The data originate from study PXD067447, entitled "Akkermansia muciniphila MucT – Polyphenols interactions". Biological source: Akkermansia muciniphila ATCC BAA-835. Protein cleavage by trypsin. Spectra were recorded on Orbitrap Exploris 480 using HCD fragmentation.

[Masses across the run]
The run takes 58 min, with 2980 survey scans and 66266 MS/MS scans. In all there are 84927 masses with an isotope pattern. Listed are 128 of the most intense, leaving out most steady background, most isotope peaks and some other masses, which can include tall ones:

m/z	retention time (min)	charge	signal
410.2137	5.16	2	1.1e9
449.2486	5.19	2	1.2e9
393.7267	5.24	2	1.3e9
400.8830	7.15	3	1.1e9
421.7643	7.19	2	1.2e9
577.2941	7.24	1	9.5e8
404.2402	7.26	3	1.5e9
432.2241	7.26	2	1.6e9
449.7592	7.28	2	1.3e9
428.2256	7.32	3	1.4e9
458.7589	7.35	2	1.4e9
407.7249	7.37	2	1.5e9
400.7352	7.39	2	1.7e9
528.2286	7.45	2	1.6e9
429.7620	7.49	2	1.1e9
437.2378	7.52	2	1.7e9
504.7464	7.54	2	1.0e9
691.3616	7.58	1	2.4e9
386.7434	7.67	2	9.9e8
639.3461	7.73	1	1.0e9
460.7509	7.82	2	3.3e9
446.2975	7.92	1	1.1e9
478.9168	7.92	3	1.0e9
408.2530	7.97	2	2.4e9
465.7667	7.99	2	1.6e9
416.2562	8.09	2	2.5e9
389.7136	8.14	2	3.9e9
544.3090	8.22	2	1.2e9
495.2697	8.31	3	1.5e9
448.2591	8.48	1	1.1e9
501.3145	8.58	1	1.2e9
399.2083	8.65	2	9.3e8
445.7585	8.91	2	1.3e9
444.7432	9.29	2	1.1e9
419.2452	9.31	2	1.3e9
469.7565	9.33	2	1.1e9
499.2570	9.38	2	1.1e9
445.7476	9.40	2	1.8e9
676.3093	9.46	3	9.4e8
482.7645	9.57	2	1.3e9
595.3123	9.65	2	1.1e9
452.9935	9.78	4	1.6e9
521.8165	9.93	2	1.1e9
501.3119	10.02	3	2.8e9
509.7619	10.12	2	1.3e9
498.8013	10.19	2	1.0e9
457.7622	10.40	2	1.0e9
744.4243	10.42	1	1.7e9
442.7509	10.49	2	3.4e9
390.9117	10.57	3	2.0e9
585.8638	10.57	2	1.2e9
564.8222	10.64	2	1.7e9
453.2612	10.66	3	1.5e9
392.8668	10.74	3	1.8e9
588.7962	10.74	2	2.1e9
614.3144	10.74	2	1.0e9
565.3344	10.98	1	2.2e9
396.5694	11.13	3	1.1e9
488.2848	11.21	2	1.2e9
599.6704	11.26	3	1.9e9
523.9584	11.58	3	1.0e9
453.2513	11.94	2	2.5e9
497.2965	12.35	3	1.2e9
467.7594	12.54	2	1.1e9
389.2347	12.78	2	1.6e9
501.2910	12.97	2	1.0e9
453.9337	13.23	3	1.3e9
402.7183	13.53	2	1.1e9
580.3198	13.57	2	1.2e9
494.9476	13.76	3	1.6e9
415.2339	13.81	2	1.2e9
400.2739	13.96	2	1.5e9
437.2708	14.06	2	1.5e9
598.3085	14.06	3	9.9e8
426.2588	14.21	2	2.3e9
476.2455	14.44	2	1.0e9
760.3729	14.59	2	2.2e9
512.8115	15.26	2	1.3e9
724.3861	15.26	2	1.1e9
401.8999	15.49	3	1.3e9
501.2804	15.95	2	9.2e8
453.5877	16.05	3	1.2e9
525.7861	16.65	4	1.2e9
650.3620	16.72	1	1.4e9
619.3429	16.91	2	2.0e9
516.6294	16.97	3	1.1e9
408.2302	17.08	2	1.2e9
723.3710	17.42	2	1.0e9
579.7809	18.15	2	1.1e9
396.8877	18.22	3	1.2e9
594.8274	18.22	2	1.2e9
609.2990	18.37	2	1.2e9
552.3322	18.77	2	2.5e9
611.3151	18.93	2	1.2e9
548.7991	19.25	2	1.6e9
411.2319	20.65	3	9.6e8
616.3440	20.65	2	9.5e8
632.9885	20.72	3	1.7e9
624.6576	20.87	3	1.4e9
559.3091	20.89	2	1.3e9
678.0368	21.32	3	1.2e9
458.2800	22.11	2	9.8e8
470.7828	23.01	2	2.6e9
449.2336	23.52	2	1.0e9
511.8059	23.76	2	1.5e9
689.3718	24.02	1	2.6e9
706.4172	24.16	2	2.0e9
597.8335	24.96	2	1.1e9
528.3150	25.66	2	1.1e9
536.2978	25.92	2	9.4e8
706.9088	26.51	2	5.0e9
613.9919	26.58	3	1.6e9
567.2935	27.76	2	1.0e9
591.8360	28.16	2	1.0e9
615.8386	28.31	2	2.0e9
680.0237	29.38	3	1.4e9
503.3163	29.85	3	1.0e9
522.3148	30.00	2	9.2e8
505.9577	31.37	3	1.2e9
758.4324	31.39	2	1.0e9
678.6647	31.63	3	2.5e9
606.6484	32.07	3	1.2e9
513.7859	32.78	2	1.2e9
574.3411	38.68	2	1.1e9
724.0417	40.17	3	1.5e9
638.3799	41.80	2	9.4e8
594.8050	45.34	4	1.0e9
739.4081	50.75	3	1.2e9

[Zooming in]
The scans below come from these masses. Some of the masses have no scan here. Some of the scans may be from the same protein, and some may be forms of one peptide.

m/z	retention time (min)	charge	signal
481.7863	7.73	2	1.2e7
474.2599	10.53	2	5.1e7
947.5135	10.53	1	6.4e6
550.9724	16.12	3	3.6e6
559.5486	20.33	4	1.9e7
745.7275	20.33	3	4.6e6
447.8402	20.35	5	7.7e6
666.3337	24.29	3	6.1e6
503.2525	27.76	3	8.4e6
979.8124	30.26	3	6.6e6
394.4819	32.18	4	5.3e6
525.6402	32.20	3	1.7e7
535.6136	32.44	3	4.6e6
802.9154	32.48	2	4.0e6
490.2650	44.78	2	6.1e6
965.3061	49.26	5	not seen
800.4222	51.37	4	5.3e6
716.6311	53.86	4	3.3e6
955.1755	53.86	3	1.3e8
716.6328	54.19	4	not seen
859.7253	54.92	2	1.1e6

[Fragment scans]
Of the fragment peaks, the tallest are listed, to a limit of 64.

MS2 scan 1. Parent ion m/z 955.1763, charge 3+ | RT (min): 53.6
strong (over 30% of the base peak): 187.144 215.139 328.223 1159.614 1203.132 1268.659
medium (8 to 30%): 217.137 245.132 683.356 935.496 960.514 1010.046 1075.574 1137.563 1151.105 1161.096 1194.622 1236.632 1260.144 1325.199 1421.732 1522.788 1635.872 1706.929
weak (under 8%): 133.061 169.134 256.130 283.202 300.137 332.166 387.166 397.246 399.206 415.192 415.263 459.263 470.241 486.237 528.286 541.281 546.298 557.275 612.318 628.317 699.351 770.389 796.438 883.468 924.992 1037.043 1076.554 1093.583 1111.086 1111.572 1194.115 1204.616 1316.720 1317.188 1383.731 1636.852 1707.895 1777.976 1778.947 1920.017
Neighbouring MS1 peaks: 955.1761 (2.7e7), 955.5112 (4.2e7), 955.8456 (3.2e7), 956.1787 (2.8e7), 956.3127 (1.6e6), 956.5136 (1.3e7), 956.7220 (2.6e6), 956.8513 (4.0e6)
Peak labels: 133.061 -> y1 +N, 935.496 -> y8, 1137.563 -> y10 +SD, 1236.632 -> y11 +V, 1421.732 -> y13 +GK, 1522.788 -> y14 +T, 1635.872 -> y15 +L, 1706.929 -> y16 +A, 924.992 -> y18^2 +AA, 1920.017 -> y19 +A, 960.514 -> y19^2, 1010.046 -> y20^2 +V, 1075.574 -> y21^2 +M, 1111.086 -> y22^2 +A, 1159.614 -> y23^2 +P, 1203.132 -> y24^2 +S, 1268.659 -> y25^2 +M, 1325.199 -> y26^2 +L, 215.139 -> b2 +TL, 328.223 -> b3 +L, 459.263 -> b4 +M, 546.298 -> b5 +S, 1151.105 -> y23-NH3^2, 1194.115 -> y24-H2O^2, 1194.622 -> y24-NH3^2, 1260.144 -> y25-NH3^2, 528.286 -> b5-H2O, 187.144 -> a2, 217.137 -> int. LM-CO, 245.132 -> int. LM, 256.130 -> int. SPA, 300.137 -> int. PAM, 332.166 -> int. LMS, 399.206 -> int. PAMV, 470.241 -> int. PAMVA, 541.281 -> int. PAMVAA
Rank 1: TLLMSPAMVAAAALTGKVSDAREVFSLN (near certain, 99%)
Protein: 3-isopropylmalate dehydratase large subunit (leuC, B2UPW8)

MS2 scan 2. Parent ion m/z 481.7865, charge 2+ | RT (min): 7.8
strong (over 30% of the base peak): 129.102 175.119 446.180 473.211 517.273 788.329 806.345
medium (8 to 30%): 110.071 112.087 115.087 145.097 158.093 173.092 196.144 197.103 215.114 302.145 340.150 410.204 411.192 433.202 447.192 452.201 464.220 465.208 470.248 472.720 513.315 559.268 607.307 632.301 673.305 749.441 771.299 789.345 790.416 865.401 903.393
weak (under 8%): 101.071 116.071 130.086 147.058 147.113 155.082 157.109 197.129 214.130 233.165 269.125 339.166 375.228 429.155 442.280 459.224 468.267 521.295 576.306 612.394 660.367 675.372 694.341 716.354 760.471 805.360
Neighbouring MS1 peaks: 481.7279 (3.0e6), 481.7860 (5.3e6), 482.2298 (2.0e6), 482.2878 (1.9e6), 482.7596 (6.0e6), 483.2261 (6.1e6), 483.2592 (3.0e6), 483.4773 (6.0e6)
Peak labels: 175.119 -> y1 +R, 442.280 -> y4 +PGI, 513.315 -> y5 +A, 612.394 -> y6 +V, 749.441 -> y7 +H, 375.228 -> y7^2, 214.130 -> b2 +GR, 521.295 -> b5 +HVA, 675.372 -> b7 +PG, 157.109 -> y1-H2O, 158.093 -> y1-NH3, 197.103 -> b2-NH3, 110.071 -> imm(H), 112.087 -> imm(R-NH3)
Rank 1: GRHVAPGIR (near certain, 99%)
Protein: 3-isopropylmalate dehydratase large subunit (leuC, B2UPW8)

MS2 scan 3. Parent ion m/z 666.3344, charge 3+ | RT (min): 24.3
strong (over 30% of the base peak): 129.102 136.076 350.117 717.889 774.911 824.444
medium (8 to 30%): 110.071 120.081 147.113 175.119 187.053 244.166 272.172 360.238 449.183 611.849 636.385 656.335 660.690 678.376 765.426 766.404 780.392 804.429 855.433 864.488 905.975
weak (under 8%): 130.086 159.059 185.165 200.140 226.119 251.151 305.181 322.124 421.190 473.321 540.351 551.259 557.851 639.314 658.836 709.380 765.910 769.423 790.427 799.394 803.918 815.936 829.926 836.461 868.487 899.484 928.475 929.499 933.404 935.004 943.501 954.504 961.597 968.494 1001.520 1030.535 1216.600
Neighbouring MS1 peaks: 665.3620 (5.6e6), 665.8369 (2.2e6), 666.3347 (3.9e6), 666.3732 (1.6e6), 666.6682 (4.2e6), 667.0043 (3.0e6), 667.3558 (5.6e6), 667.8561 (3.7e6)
Peak labels: 175.119 -> y1 +R, 360.238 -> y3 +KG, 473.321 -> y4 +I, 636.385 -> y5 +Y, 765.426 -> y6 +E, 864.488 -> y7 +V, 611.849 -> y10^2 +RTT, 717.889 -> y12^2 +PD, 774.911 -> y13^2 +N, 824.444 -> y14^2 +V, 905.975 -> y15^2 +Y, 187.053 -> b2 +(+26)-CG, 350.117 -> b3 +Y, 449.183 -> b4 +V, 709.380 -> y12-NH3^2, 765.910 -> y13-H2O^2, 766.404 -> y13-NH3^2, 815.936 -> y14-NH3^2, 159.059 -> a2, 322.124 -> a3, 421.190 -> a4, 136.076 -> imm(Y)
Rank 1: (+26)-CGYVNPDRTTVEYIKGR (very likely, 85%)
Protein: 3-isopropylmalate dehydratase large subunit (leuC, B2UPW8)

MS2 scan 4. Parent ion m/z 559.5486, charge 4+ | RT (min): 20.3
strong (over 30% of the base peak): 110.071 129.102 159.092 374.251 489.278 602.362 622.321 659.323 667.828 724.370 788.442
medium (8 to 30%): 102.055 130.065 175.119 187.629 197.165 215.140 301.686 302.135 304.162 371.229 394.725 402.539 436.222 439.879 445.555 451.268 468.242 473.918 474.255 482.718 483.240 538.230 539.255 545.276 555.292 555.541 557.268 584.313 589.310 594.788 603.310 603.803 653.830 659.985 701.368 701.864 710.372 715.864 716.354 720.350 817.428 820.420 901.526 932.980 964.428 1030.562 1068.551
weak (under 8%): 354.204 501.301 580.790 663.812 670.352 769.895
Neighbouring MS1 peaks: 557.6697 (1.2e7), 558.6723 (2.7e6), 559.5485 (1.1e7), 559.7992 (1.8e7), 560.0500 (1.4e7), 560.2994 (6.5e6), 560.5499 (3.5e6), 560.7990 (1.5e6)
Peak labels: 175.119 -> y1 +R, 374.251 -> y3 +AK, 187.629 -> y3^2, 489.278 -> y4 +D, 602.362 -> y5 +L, 301.686 -> y5^2, 788.442 -> y6 +W, 394.725 -> y6^2, 901.526 -> y7 +I, 451.268 -> y7^2, 1030.562 -> y8 +E, 584.313 -> y9^2 +H, 701.368 -> y11^2 +AY, 769.895 -> y12^2 +H, 820.420 -> y13^2 +T, 932.980 -> y15^2 +PQ, 622.321 -> y15^3, 371.229 -> b3 +KLE, 1068.551 -> b9, 603.310 -> b10^2 +H, 402.539 -> b10^3, 667.828 -> b11^2 +E, 445.555 -> b11^3, 724.370 -> b12^2 +I, 545.276 -> b13^3 +W, 354.204 -> b3-NH3, 817.428 -> b7-NH3, 594.788 -> b10-NH3^2, 715.864 -> b12-NH3^2, 555.292 -> p-NH3^4, 468.242 -> int. LEPQ, 102.055 -> imm(E), 110.071 -> imm(H), 159.092 -> imm(W), 555.541 -> p-NH3^4 13C, 701.864 -> y11^2 13C
Rank 1: KLEPQTHAYHEIWLDAKR (near certain, 99%)
Protein: Sulfite reductase (NADPH) (Amuc_1294, B2URN3)

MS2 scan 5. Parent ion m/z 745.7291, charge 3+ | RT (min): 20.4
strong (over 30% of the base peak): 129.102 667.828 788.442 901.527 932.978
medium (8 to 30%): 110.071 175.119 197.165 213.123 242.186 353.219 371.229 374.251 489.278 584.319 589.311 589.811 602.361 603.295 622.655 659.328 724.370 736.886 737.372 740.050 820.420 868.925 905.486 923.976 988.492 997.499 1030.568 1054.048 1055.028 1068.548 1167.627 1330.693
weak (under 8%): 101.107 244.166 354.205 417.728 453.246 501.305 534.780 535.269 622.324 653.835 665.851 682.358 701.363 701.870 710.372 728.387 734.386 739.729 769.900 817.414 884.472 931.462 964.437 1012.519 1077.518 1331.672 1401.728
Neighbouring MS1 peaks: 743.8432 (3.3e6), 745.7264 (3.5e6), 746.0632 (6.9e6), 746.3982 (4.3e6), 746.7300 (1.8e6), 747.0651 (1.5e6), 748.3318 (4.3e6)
Same neutral mass as scan 4, at another charge and at about the same time. Shared peaks include scan 4's y7, y8, y9^2, y11^2, y12^2, y13^2, y15^2 and y15^3.
Peak labels: 175.119 -> y1 +R, 374.251 -> y3 +AK, 489.278 -> y4 +D, 602.361 -> y5 +L, 788.442 -> y6 +W, 901.527 -> y7 +I, 1030.568 -> y8 +E, 1167.627 -> y9 +H, 584.319 -> y9^2, 1330.693 -> y10 +Y, 665.851 -> y10^2, 1401.728 -> y11 +A, 701.363 -> y11^2, 769.900 -> y12^2 +H, 820.420 -> y13^2 +T, 932.978 -> y15^2 +PQ, 622.324 -> y15^3, 997.499 -> y16^2 +E, 1054.048 -> y17^2 +L, 242.186 -> b2 +KL, 371.229 -> b3 +E, 417.728 -> b7^2, 905.486 -> b8 +A, 453.246 -> b8^2, 1068.548 -> b9 +Y, 534.780 -> b9^2, 667.828 -> b11^2 +HE, 724.370 -> b12^2 +I, 817.414 -> b13^2 +W, 931.462 -> b15^2 +LD, 923.976 -> y15-H2O^2, 988.492 -> y16-H2O^2, 353.219 -> b3-H2O, 354.205 -> b3-NH3, 101.107 -> a1, 739.729 -> p-H2O^3, 740.050 -> p-NH3^3, 110.071 -> imm(H), 622.655 -> y15^3 13C, 701.870 -> y11^2 13C
Rank 1: KLEPQTHAYHEIWLDAKR (near certain, 99%)
Protein: Sulfite reductase (NADPH) (Amuc_1294, B2URN3)

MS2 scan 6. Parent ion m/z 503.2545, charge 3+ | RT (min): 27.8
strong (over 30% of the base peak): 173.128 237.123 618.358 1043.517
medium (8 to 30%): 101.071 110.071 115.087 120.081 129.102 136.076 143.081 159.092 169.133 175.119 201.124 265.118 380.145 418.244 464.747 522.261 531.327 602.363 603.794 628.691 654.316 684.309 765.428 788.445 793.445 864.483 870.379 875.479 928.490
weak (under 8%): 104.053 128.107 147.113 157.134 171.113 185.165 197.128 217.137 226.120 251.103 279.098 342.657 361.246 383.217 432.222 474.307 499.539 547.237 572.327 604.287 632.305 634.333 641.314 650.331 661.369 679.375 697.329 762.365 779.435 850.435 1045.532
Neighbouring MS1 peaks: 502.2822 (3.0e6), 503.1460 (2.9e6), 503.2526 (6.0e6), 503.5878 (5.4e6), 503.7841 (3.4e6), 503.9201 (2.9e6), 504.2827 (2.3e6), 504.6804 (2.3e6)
Peak labels: 175.119 -> y1 +R, 418.244 -> y3 +KD, 531.327 -> y4 +I, 618.358 -> y5 +S, 765.428 -> y6 +F, 383.217 -> y6^2, 928.490 -> y7 +Y, 464.747 -> y7^2, 1043.517 -> y8 +D, 522.261 -> y8^2, 603.794 -> y9^2 +Y, 654.316 -> y10^2 +T, 201.124 -> b2 +TV, 173.128 -> a2, 237.123 -> int. TY-CO, 251.103 -> int. YD-CO, 265.118 -> int. TY, 279.098 -> int. YD, 380.145 -> int. TYD, 120.081 -> imm(F), 136.076 -> imm(Y)
Rank 1: TVTYDYFSIKDR (near certain, 99%)
Protein: Polysaccharide export protein (Amuc_1414, B2UKW4)

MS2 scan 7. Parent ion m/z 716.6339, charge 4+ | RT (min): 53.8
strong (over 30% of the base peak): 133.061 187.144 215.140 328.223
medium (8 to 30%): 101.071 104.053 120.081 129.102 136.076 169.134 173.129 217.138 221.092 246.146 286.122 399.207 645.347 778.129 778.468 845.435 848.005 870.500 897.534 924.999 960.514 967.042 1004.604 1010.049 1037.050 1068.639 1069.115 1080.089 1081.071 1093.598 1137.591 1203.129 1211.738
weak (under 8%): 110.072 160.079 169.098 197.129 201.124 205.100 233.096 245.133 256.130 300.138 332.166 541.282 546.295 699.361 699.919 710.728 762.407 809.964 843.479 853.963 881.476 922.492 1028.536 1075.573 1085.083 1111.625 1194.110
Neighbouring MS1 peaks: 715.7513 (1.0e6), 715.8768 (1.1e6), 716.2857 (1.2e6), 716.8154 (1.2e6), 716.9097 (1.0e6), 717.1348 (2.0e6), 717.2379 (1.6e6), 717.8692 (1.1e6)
Same neutral mass as scan 1, in a different charge state and at about the same time. The peaks in common include that scan's b3, b5, y1, y18^2, y19^2, y20^2, y21^2 and y24^2.
Peak labels: 133.061 -> y1 +N, 246.146 -> y2 +L, 853.963 -> y16^2, 924.999 -> y18^2 +AA, 960.514 -> y19^2 +A, 1010.049 -> y20^2 +V, 1075.573 -> y21^2 +M, 1203.129 -> y24^2 +SPA, 215.140 -> b2 +TL, 328.223 -> b3 +L, 546.295 -> b5 +MS, 845.435 -> b8 +PAM, 762.407 -> b23^3, 1194.110 -> y24-H2O^2, 197.129 -> b2-H2O, 187.144 -> a2, 169.098 -> int. PA, 173.129 -> int. SL-CO, 201.124 -> int. SL, 217.138 -> int. LM-CO, 245.133 -> int. LM, 256.130 -> int. SPA, 300.138 -> int. PAM, 332.166 -> int. LMS, 399.207 -> int. PAMV, 541.282 -> int. PAMVAA, 104.053 -> imm(M), 120.081 -> imm(F)
Rank 1: TLLMSPAMVAAAALTGKVSDAREVFSLN (very likely, 90%)
Protein: 3-isopropylmalate dehydratase large subunit (leuC, B2UPW8)

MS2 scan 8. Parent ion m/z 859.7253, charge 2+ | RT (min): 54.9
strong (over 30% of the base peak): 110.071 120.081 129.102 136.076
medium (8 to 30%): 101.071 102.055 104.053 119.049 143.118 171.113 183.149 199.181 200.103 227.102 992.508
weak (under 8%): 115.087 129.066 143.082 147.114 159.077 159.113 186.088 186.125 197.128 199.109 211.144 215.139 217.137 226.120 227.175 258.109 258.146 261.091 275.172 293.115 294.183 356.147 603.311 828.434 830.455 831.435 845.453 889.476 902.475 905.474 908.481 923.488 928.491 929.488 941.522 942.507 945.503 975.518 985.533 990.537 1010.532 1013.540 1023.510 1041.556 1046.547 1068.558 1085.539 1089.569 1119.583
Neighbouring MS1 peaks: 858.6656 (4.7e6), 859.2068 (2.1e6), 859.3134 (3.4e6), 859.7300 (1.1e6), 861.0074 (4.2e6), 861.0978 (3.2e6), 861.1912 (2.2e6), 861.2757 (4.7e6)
Peak labels: none
Rank 1: no reliable match

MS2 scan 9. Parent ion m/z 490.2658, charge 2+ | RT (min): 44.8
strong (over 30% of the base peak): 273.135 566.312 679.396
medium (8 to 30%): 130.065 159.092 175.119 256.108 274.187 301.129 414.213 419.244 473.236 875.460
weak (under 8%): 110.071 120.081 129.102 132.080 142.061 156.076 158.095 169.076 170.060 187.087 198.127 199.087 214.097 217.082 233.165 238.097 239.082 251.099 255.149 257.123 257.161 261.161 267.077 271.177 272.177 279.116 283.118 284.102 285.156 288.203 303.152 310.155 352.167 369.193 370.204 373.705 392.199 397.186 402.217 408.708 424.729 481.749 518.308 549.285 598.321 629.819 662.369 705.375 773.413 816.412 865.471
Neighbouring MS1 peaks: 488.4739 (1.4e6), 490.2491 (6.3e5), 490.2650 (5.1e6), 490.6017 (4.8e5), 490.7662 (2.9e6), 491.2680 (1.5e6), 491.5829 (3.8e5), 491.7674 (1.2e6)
Peak labels: 175.119 -> y1 +R, 288.203 -> y2 +L, 419.244 -> y3 +M, 566.312 -> y4 +F, 679.396 -> y5 +L, 865.471 -> y6 +W, 301.129 -> b2 +NW, 414.213 -> b3 +L, 158.095 -> y1-NH3, 271.177 -> y2-NH3, 402.217 -> y3-NH3, 549.285 -> y4-NH3, 662.369 -> y5-NH3, 424.729 -> y6-NH3^2, 283.118 -> b2-H2O, 284.102 -> b2-NH3, 397.186 -> b3-NH3, 273.135 -> a2, 481.749 -> p-NH3^2, 233.165 -> int. LF-CO, 261.161 -> int. LF, 279.116 -> int. FM, 392.199 -> int. LFM, 120.081 -> imm(F), 159.092 -> imm(W)
Rank 1: NWLFMLR (near certain, 99%)
Protein: Sulfite reductase (NADPH) (Amuc_1294, B2URN3)

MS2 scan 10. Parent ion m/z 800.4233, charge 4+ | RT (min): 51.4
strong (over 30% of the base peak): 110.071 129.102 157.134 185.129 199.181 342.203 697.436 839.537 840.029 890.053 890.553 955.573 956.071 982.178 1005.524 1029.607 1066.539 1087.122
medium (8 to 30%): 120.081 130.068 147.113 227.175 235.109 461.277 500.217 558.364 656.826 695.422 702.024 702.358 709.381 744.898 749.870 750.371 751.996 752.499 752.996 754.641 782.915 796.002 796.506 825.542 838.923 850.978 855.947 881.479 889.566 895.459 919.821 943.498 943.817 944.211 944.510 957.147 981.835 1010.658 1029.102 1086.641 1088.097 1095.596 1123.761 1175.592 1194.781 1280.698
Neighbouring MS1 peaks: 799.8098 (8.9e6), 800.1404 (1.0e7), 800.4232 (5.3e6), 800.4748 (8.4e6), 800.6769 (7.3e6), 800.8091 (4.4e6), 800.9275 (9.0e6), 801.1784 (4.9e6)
Peak labels: 147.113 -> y1 +K, 558.364 -> y6, 695.422 -> y7 +H, 881.479 -> y9 +GE, 1280.698 -> y14, 709.381 -> y15^2 +H, 744.898 -> y16^2 +A, 850.978 -> y18^2 +VL, 919.821 -> y26^3, 943.498 -> y27^3 +A, 981.835 -> y28^3 +D, 1005.524 -> y29^3 +A, 185.129 -> b2 +AL, 1175.592 -> b11, 656.826 -> b12^2 +H, 749.870 -> b13^2 +W, 855.947 -> b15^2 +VL, 702.024 -> b20^3, 129.102 -> y1-H2O, 157.134 -> a2, 110.071 -> imm(H), 120.081 -> imm(F), 702.358 -> b20^3 13C, 750.371 -> b13^2 13C, 982.178 -> y28^3 13C
Rank 1: ALADACVDRLFHWVLAHGGAITGEHGIGLAK (near certain, 99%)
Protein: FAD linked oxidase domain protein (Amuc_1466, B2UL15)

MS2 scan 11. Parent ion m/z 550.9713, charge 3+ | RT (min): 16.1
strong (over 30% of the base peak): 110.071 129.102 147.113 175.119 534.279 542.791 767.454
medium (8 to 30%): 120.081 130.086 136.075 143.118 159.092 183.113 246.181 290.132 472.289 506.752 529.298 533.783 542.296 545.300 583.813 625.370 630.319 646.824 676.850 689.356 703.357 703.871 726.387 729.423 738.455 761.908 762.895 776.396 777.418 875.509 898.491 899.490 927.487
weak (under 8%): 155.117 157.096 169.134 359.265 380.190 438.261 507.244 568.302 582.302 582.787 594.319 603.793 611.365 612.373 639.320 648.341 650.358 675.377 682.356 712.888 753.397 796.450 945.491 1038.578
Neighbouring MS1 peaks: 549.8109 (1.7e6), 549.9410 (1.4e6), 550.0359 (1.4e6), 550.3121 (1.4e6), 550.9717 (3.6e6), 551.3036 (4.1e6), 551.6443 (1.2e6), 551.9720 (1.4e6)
Peak labels: 147.113 -> y1 +K, 246.181 -> y2 +V, 359.265 -> y3 +L, 625.370 -> y5 +HE, 738.455 -> y6 +L, 875.509 -> y7 +H, 438.261 -> y7^2, 1038.578 -> y8 +Y, 583.813 -> y10^2 +GA, 648.341 -> y11^2 +E, 676.850 -> y12^2 +G, 726.387 -> y13^2 +V, 761.908 -> y14^2 +A, 542.296 -> b6, 776.396 -> b8 +AY, 582.302 -> b11^2 +HLH, 646.824 -> b12^2 +E, 703.357 -> b13^2 +L, 129.102 -> y1-H2O, 130.086 -> y1-NH3, 753.397 -> y14-NH3^2, 183.113 -> b2-NH3, 380.190 -> b8-NH3^2, 545.300 -> p-NH3^3, 110.071 -> imm(H), 136.075 -> imm(Y)
Rank 1: KAVGEGAYHLHELVK (near certain, 99%)
Protein: FAD linked oxidase domain protein (Amuc_1466, B2UL15)

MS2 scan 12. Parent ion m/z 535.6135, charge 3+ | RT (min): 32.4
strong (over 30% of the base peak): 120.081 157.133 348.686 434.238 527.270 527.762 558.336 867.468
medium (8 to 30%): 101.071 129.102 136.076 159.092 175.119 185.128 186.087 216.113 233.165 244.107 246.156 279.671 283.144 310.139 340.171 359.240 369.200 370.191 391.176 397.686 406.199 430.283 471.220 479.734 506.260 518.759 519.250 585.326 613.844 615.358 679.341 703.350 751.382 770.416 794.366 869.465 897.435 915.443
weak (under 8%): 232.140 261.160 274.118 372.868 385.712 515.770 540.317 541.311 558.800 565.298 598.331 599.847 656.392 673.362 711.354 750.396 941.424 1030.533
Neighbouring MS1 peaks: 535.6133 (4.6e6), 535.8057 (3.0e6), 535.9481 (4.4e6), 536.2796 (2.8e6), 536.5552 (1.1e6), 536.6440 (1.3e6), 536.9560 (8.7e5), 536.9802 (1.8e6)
Peak labels: 558.336 -> y5, 279.671 -> y5^2, 673.362 -> y6 +D, 770.416 -> y7 +P, 385.712 -> y7^2, 867.468 -> y8 +P, 434.238 -> y8^2, 1030.533 -> y9 +Y, 515.770 -> y9^2, 185.128 -> b2 +AL, 129.102 -> y1-H2O, 541.311 -> y5-NH3, 157.133 -> a2, 310.139 -> int. PPD, 391.176 -> int. GWF, 120.081 -> imm(F), 136.076 -> imm(Y), 159.092 -> imm(W)
Rank 1: ALGWFYPPDPASRK (very likely, 90%)
Protein: FAD linked oxidase domain protein (Amuc_1466, B2UL15)

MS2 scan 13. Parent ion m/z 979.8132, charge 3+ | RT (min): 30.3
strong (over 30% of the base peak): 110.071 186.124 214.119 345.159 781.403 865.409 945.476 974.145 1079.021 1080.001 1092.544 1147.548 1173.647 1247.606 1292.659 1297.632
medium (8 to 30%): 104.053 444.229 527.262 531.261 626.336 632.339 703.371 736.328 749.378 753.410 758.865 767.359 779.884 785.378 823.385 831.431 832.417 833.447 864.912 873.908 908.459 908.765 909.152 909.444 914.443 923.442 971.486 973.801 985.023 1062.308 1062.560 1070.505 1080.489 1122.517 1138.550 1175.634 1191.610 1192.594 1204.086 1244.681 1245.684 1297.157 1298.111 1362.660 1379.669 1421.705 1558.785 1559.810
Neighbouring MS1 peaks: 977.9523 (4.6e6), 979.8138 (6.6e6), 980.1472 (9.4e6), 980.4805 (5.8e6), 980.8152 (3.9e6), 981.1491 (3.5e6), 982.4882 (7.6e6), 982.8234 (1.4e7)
Peak labels: 632.339 -> y5, 703.371 -> y6 +A, 831.431 -> y7 +Q, 945.476 -> y8 +N, 1092.544 -> y9 +F, 1191.610 -> y10 +V, 1292.659 -> y11 +T, 1421.705 -> y12 +E, 1558.785 -> y13 +H, 779.884 -> y13^2, 908.459 -> y16^2 +SGI, 1079.021 -> y19^2 +PED, 1147.548 -> y20^2 +H, 1204.086 -> y21^2 +L, 1247.606 -> y22^2 +S, 1362.660 -> y24^2 +MV, 214.119 -> b2 +NV, 345.159 -> b3 +M, 444.229 -> b4 +V, 531.261 -> b5 +S, 781.403 -> b7 +LH, 1122.517 -> b10 +PED, 1379.669 -> b13 +SGI, 758.865 -> b14^2 +H, 823.385 -> b15^2 +E, 873.908 -> b16^2 +T, 923.442 -> b17^2 +V, 1070.505 -> y19-NH3^2, 1138.550 -> y20-H2O^2, 626.336 -> b6-H2O, 864.912 -> b16-H2O^2, 865.409 -> b16-NH3^2, 914.443 -> b17-H2O^2, 186.124 -> a2, 753.410 -> a7, 973.801 -> p-H2O^3, 974.145 -> p-NH3^3, 104.053 -> imm(M), 110.071 -> imm(H)
Rank 1: NVMVSLHPEDSGIHETVFNQAQELSR (near certain, 99%)
Protein: Sulfite reductase (NADPH) (Amuc_1294, B2URN3)

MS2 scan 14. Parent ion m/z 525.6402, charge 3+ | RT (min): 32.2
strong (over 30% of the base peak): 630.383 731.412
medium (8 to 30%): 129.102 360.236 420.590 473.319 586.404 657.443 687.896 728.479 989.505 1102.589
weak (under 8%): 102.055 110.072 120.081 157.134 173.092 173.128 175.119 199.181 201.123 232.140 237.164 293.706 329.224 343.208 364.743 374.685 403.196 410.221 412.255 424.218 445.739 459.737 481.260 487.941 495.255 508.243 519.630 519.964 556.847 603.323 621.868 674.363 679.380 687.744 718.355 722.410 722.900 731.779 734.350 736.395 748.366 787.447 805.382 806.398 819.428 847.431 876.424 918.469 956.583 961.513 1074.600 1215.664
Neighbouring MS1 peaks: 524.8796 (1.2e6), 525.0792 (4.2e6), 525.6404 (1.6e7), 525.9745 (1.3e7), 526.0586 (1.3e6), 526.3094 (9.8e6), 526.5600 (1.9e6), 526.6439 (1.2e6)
Peak labels: 175.119 -> y1 +R, 232.140 -> y2 +G, 360.236 -> y3 +K, 473.319 -> y4 +I, 237.164 -> y4^2, 586.404 -> y5 +L, 293.706 -> y5^2, 657.443 -> y6 +A, 329.224 -> y6^2, 728.479 -> y7 +A, 364.743 -> y7^2, 956.583 -> y9 +EV, 556.847 -> y10^2 +R, 630.383 -> y11^2 +F, 420.590 -> y11^3, 687.896 -> y12^2 +D, 731.412 -> y13^2 +S, 487.941 -> y13^3, 201.123 -> b2 +IS, 748.366 -> b6, 374.685 -> b6^2, 847.431 -> b7 +V, 424.218 -> b7^2, 918.469 -> b8 +A, 459.737 -> b8^2, 989.505 -> b9 +A, 495.255 -> b9^2, 1102.589 -> b10 +L, 1215.664 -> b11 +I, 343.208 -> y3-NH3, 621.868 -> y11-NH3^2, 679.380 -> y12-NH3^2, 722.410 -> y13-H2O^2, 722.900 -> y13-NH3^2, 173.128 -> a2, 961.513 -> a9, 1074.600 -> a10, 519.630 -> p-H2O^3, 519.964 -> p-NH3^3, 102.055 -> imm(E), 120.081 -> imm(F)
Rank 1: ISDFREVAALIKGR (near certain, 99%)
Protein: 3-isopropylmalate dehydratase large subunit (leuC, B2UPW8)

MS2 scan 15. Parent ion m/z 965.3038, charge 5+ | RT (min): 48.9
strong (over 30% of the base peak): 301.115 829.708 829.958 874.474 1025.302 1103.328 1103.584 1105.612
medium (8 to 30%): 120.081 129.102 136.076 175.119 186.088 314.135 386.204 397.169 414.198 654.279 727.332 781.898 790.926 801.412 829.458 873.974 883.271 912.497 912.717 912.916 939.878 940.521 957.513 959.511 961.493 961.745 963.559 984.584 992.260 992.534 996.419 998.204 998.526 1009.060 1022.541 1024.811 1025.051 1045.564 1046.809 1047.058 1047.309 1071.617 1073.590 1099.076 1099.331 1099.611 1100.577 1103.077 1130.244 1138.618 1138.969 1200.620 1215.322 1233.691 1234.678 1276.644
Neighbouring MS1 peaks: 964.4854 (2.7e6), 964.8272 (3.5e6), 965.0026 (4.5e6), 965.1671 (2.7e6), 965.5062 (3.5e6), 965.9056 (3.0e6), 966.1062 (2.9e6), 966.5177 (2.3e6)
Peak labels: none
Rank 1: unknown

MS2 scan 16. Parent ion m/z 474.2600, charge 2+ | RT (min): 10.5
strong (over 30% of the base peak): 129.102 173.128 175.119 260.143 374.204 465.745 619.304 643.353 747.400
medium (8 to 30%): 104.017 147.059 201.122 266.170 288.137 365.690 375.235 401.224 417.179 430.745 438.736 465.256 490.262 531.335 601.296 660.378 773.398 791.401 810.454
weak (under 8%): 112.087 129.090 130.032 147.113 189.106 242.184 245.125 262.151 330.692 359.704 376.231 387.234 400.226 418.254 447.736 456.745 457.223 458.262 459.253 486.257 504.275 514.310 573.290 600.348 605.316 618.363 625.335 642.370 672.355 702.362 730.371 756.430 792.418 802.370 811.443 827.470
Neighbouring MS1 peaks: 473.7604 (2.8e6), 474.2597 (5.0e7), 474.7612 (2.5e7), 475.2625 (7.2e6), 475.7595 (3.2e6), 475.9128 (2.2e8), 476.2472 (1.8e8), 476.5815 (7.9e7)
Peak labels: 175.119 -> y1 +R, 262.151 -> y2 +S, 375.235 -> y3 +I, 490.262 -> y4 +D, 619.304 -> y5 +E, 747.400 -> y6 +K, 374.204 -> y6^2, 430.745 -> y7^2 +L, 201.122 -> b2 +SL, 458.262 -> b4 +KE, 573.290 -> b5 +D, 773.398 -> b7 +IS, 245.125 -> y2-NH3, 601.296 -> y5-H2O, 730.371 -> y6-NH3, 365.690 -> y6-NH3^2, 173.128 -> a2, 465.256 -> p-H2O^2, 465.745 -> p-NH3^2, 242.184 -> int. LK, 486.257 -> int. LKED, 112.087 -> imm(R-NH3)
Rank 1: SLKEDISR (very likely, 90%)
Protein: FAD linked oxidase domain protein (Amuc_1466, B2UL15)

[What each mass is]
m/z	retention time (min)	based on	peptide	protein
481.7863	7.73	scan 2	GRHVAPGIR	leuC
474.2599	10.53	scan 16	SLKEDISR	FAD linked oxidase domain protein (B2UL15)
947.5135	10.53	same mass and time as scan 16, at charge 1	SLKEDISR	FAD linked oxidase domain protein (B2UL15)
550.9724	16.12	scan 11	KAVGEGAYHLHELVK	FAD linked oxidase domain protein (B2UL15)
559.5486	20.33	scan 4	KLEPQTHAYHEIWLDAKR	Sulfite reductase (NADPH) (B2URN3)
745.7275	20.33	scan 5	KLEPQTHAYHEIWLDAKR	Sulfite reductase (NADPH) (B2URN3)
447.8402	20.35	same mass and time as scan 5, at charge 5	KLEPQTHAYHEIWLDAKR	Sulfite reductase (NADPH) (B2URN3)
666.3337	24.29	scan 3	(+26)-CGYVNPDRTTVEYIKGR	leuC
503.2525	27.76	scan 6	TVTYDYFSIKDR	Polysaccharide export protein (B2UKW4)
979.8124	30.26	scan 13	NVMVSLHPEDSGIHETVFNQAQELSR	Sulfite reductase (NADPH) (B2URN3)
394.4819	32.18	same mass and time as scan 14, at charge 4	ISDFREVAALIKGR	leuC
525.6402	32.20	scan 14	ISDFREVAALIKGR	leuC
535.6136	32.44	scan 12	ALGWFYPPDPASRK	FAD linked oxidase domain protein (B2UL15)
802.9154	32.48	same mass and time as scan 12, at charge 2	ALGWFYPPDPASRK	FAD linked oxidase domain protein (B2UL15)
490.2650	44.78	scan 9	NWLFMLR	Sulfite reductase (NADPH) (B2URN3)
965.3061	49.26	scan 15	unassigned	-
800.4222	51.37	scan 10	ALADACVDRLFHWVLAHGGAITGEHGIGLAK	FAD linked oxidase domain protein (B2UL15)
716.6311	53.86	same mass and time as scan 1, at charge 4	TLLMSPAMVAAAALTGKVSDAREVFSLN	leuC
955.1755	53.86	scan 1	TLLMSPAMVAAAALTGKVSDAREVFSLN	leuC
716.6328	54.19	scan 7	TLLMSPAMVAAAALTGKVSDAREVFSLN	leuC
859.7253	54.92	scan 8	unassigned	-

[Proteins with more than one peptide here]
- Scans 1, 2, 3, 7 and 14: 4 peptides of 3-isopropylmalate dehydratase large subunit (leuC, B2UPW8). These scans cover residues 230-246, 352-372 and 443-470 of its 470 residues.
- Scans 4, 5, 9 and 13: 3 peptides of Sulfite reductase (NADPH) (Amuc_1294, B2URN3). These scans cover residues 68-74 and 144-187 of its 546 residues.
- Scans 10, 11, 12 and 16: 4 peptides of FAD linked oxidase domain protein (Amuc_1466, B2UL15). These scans cover residues 2-9, 120-133, 391-421 and 427-441 of its 458 residues.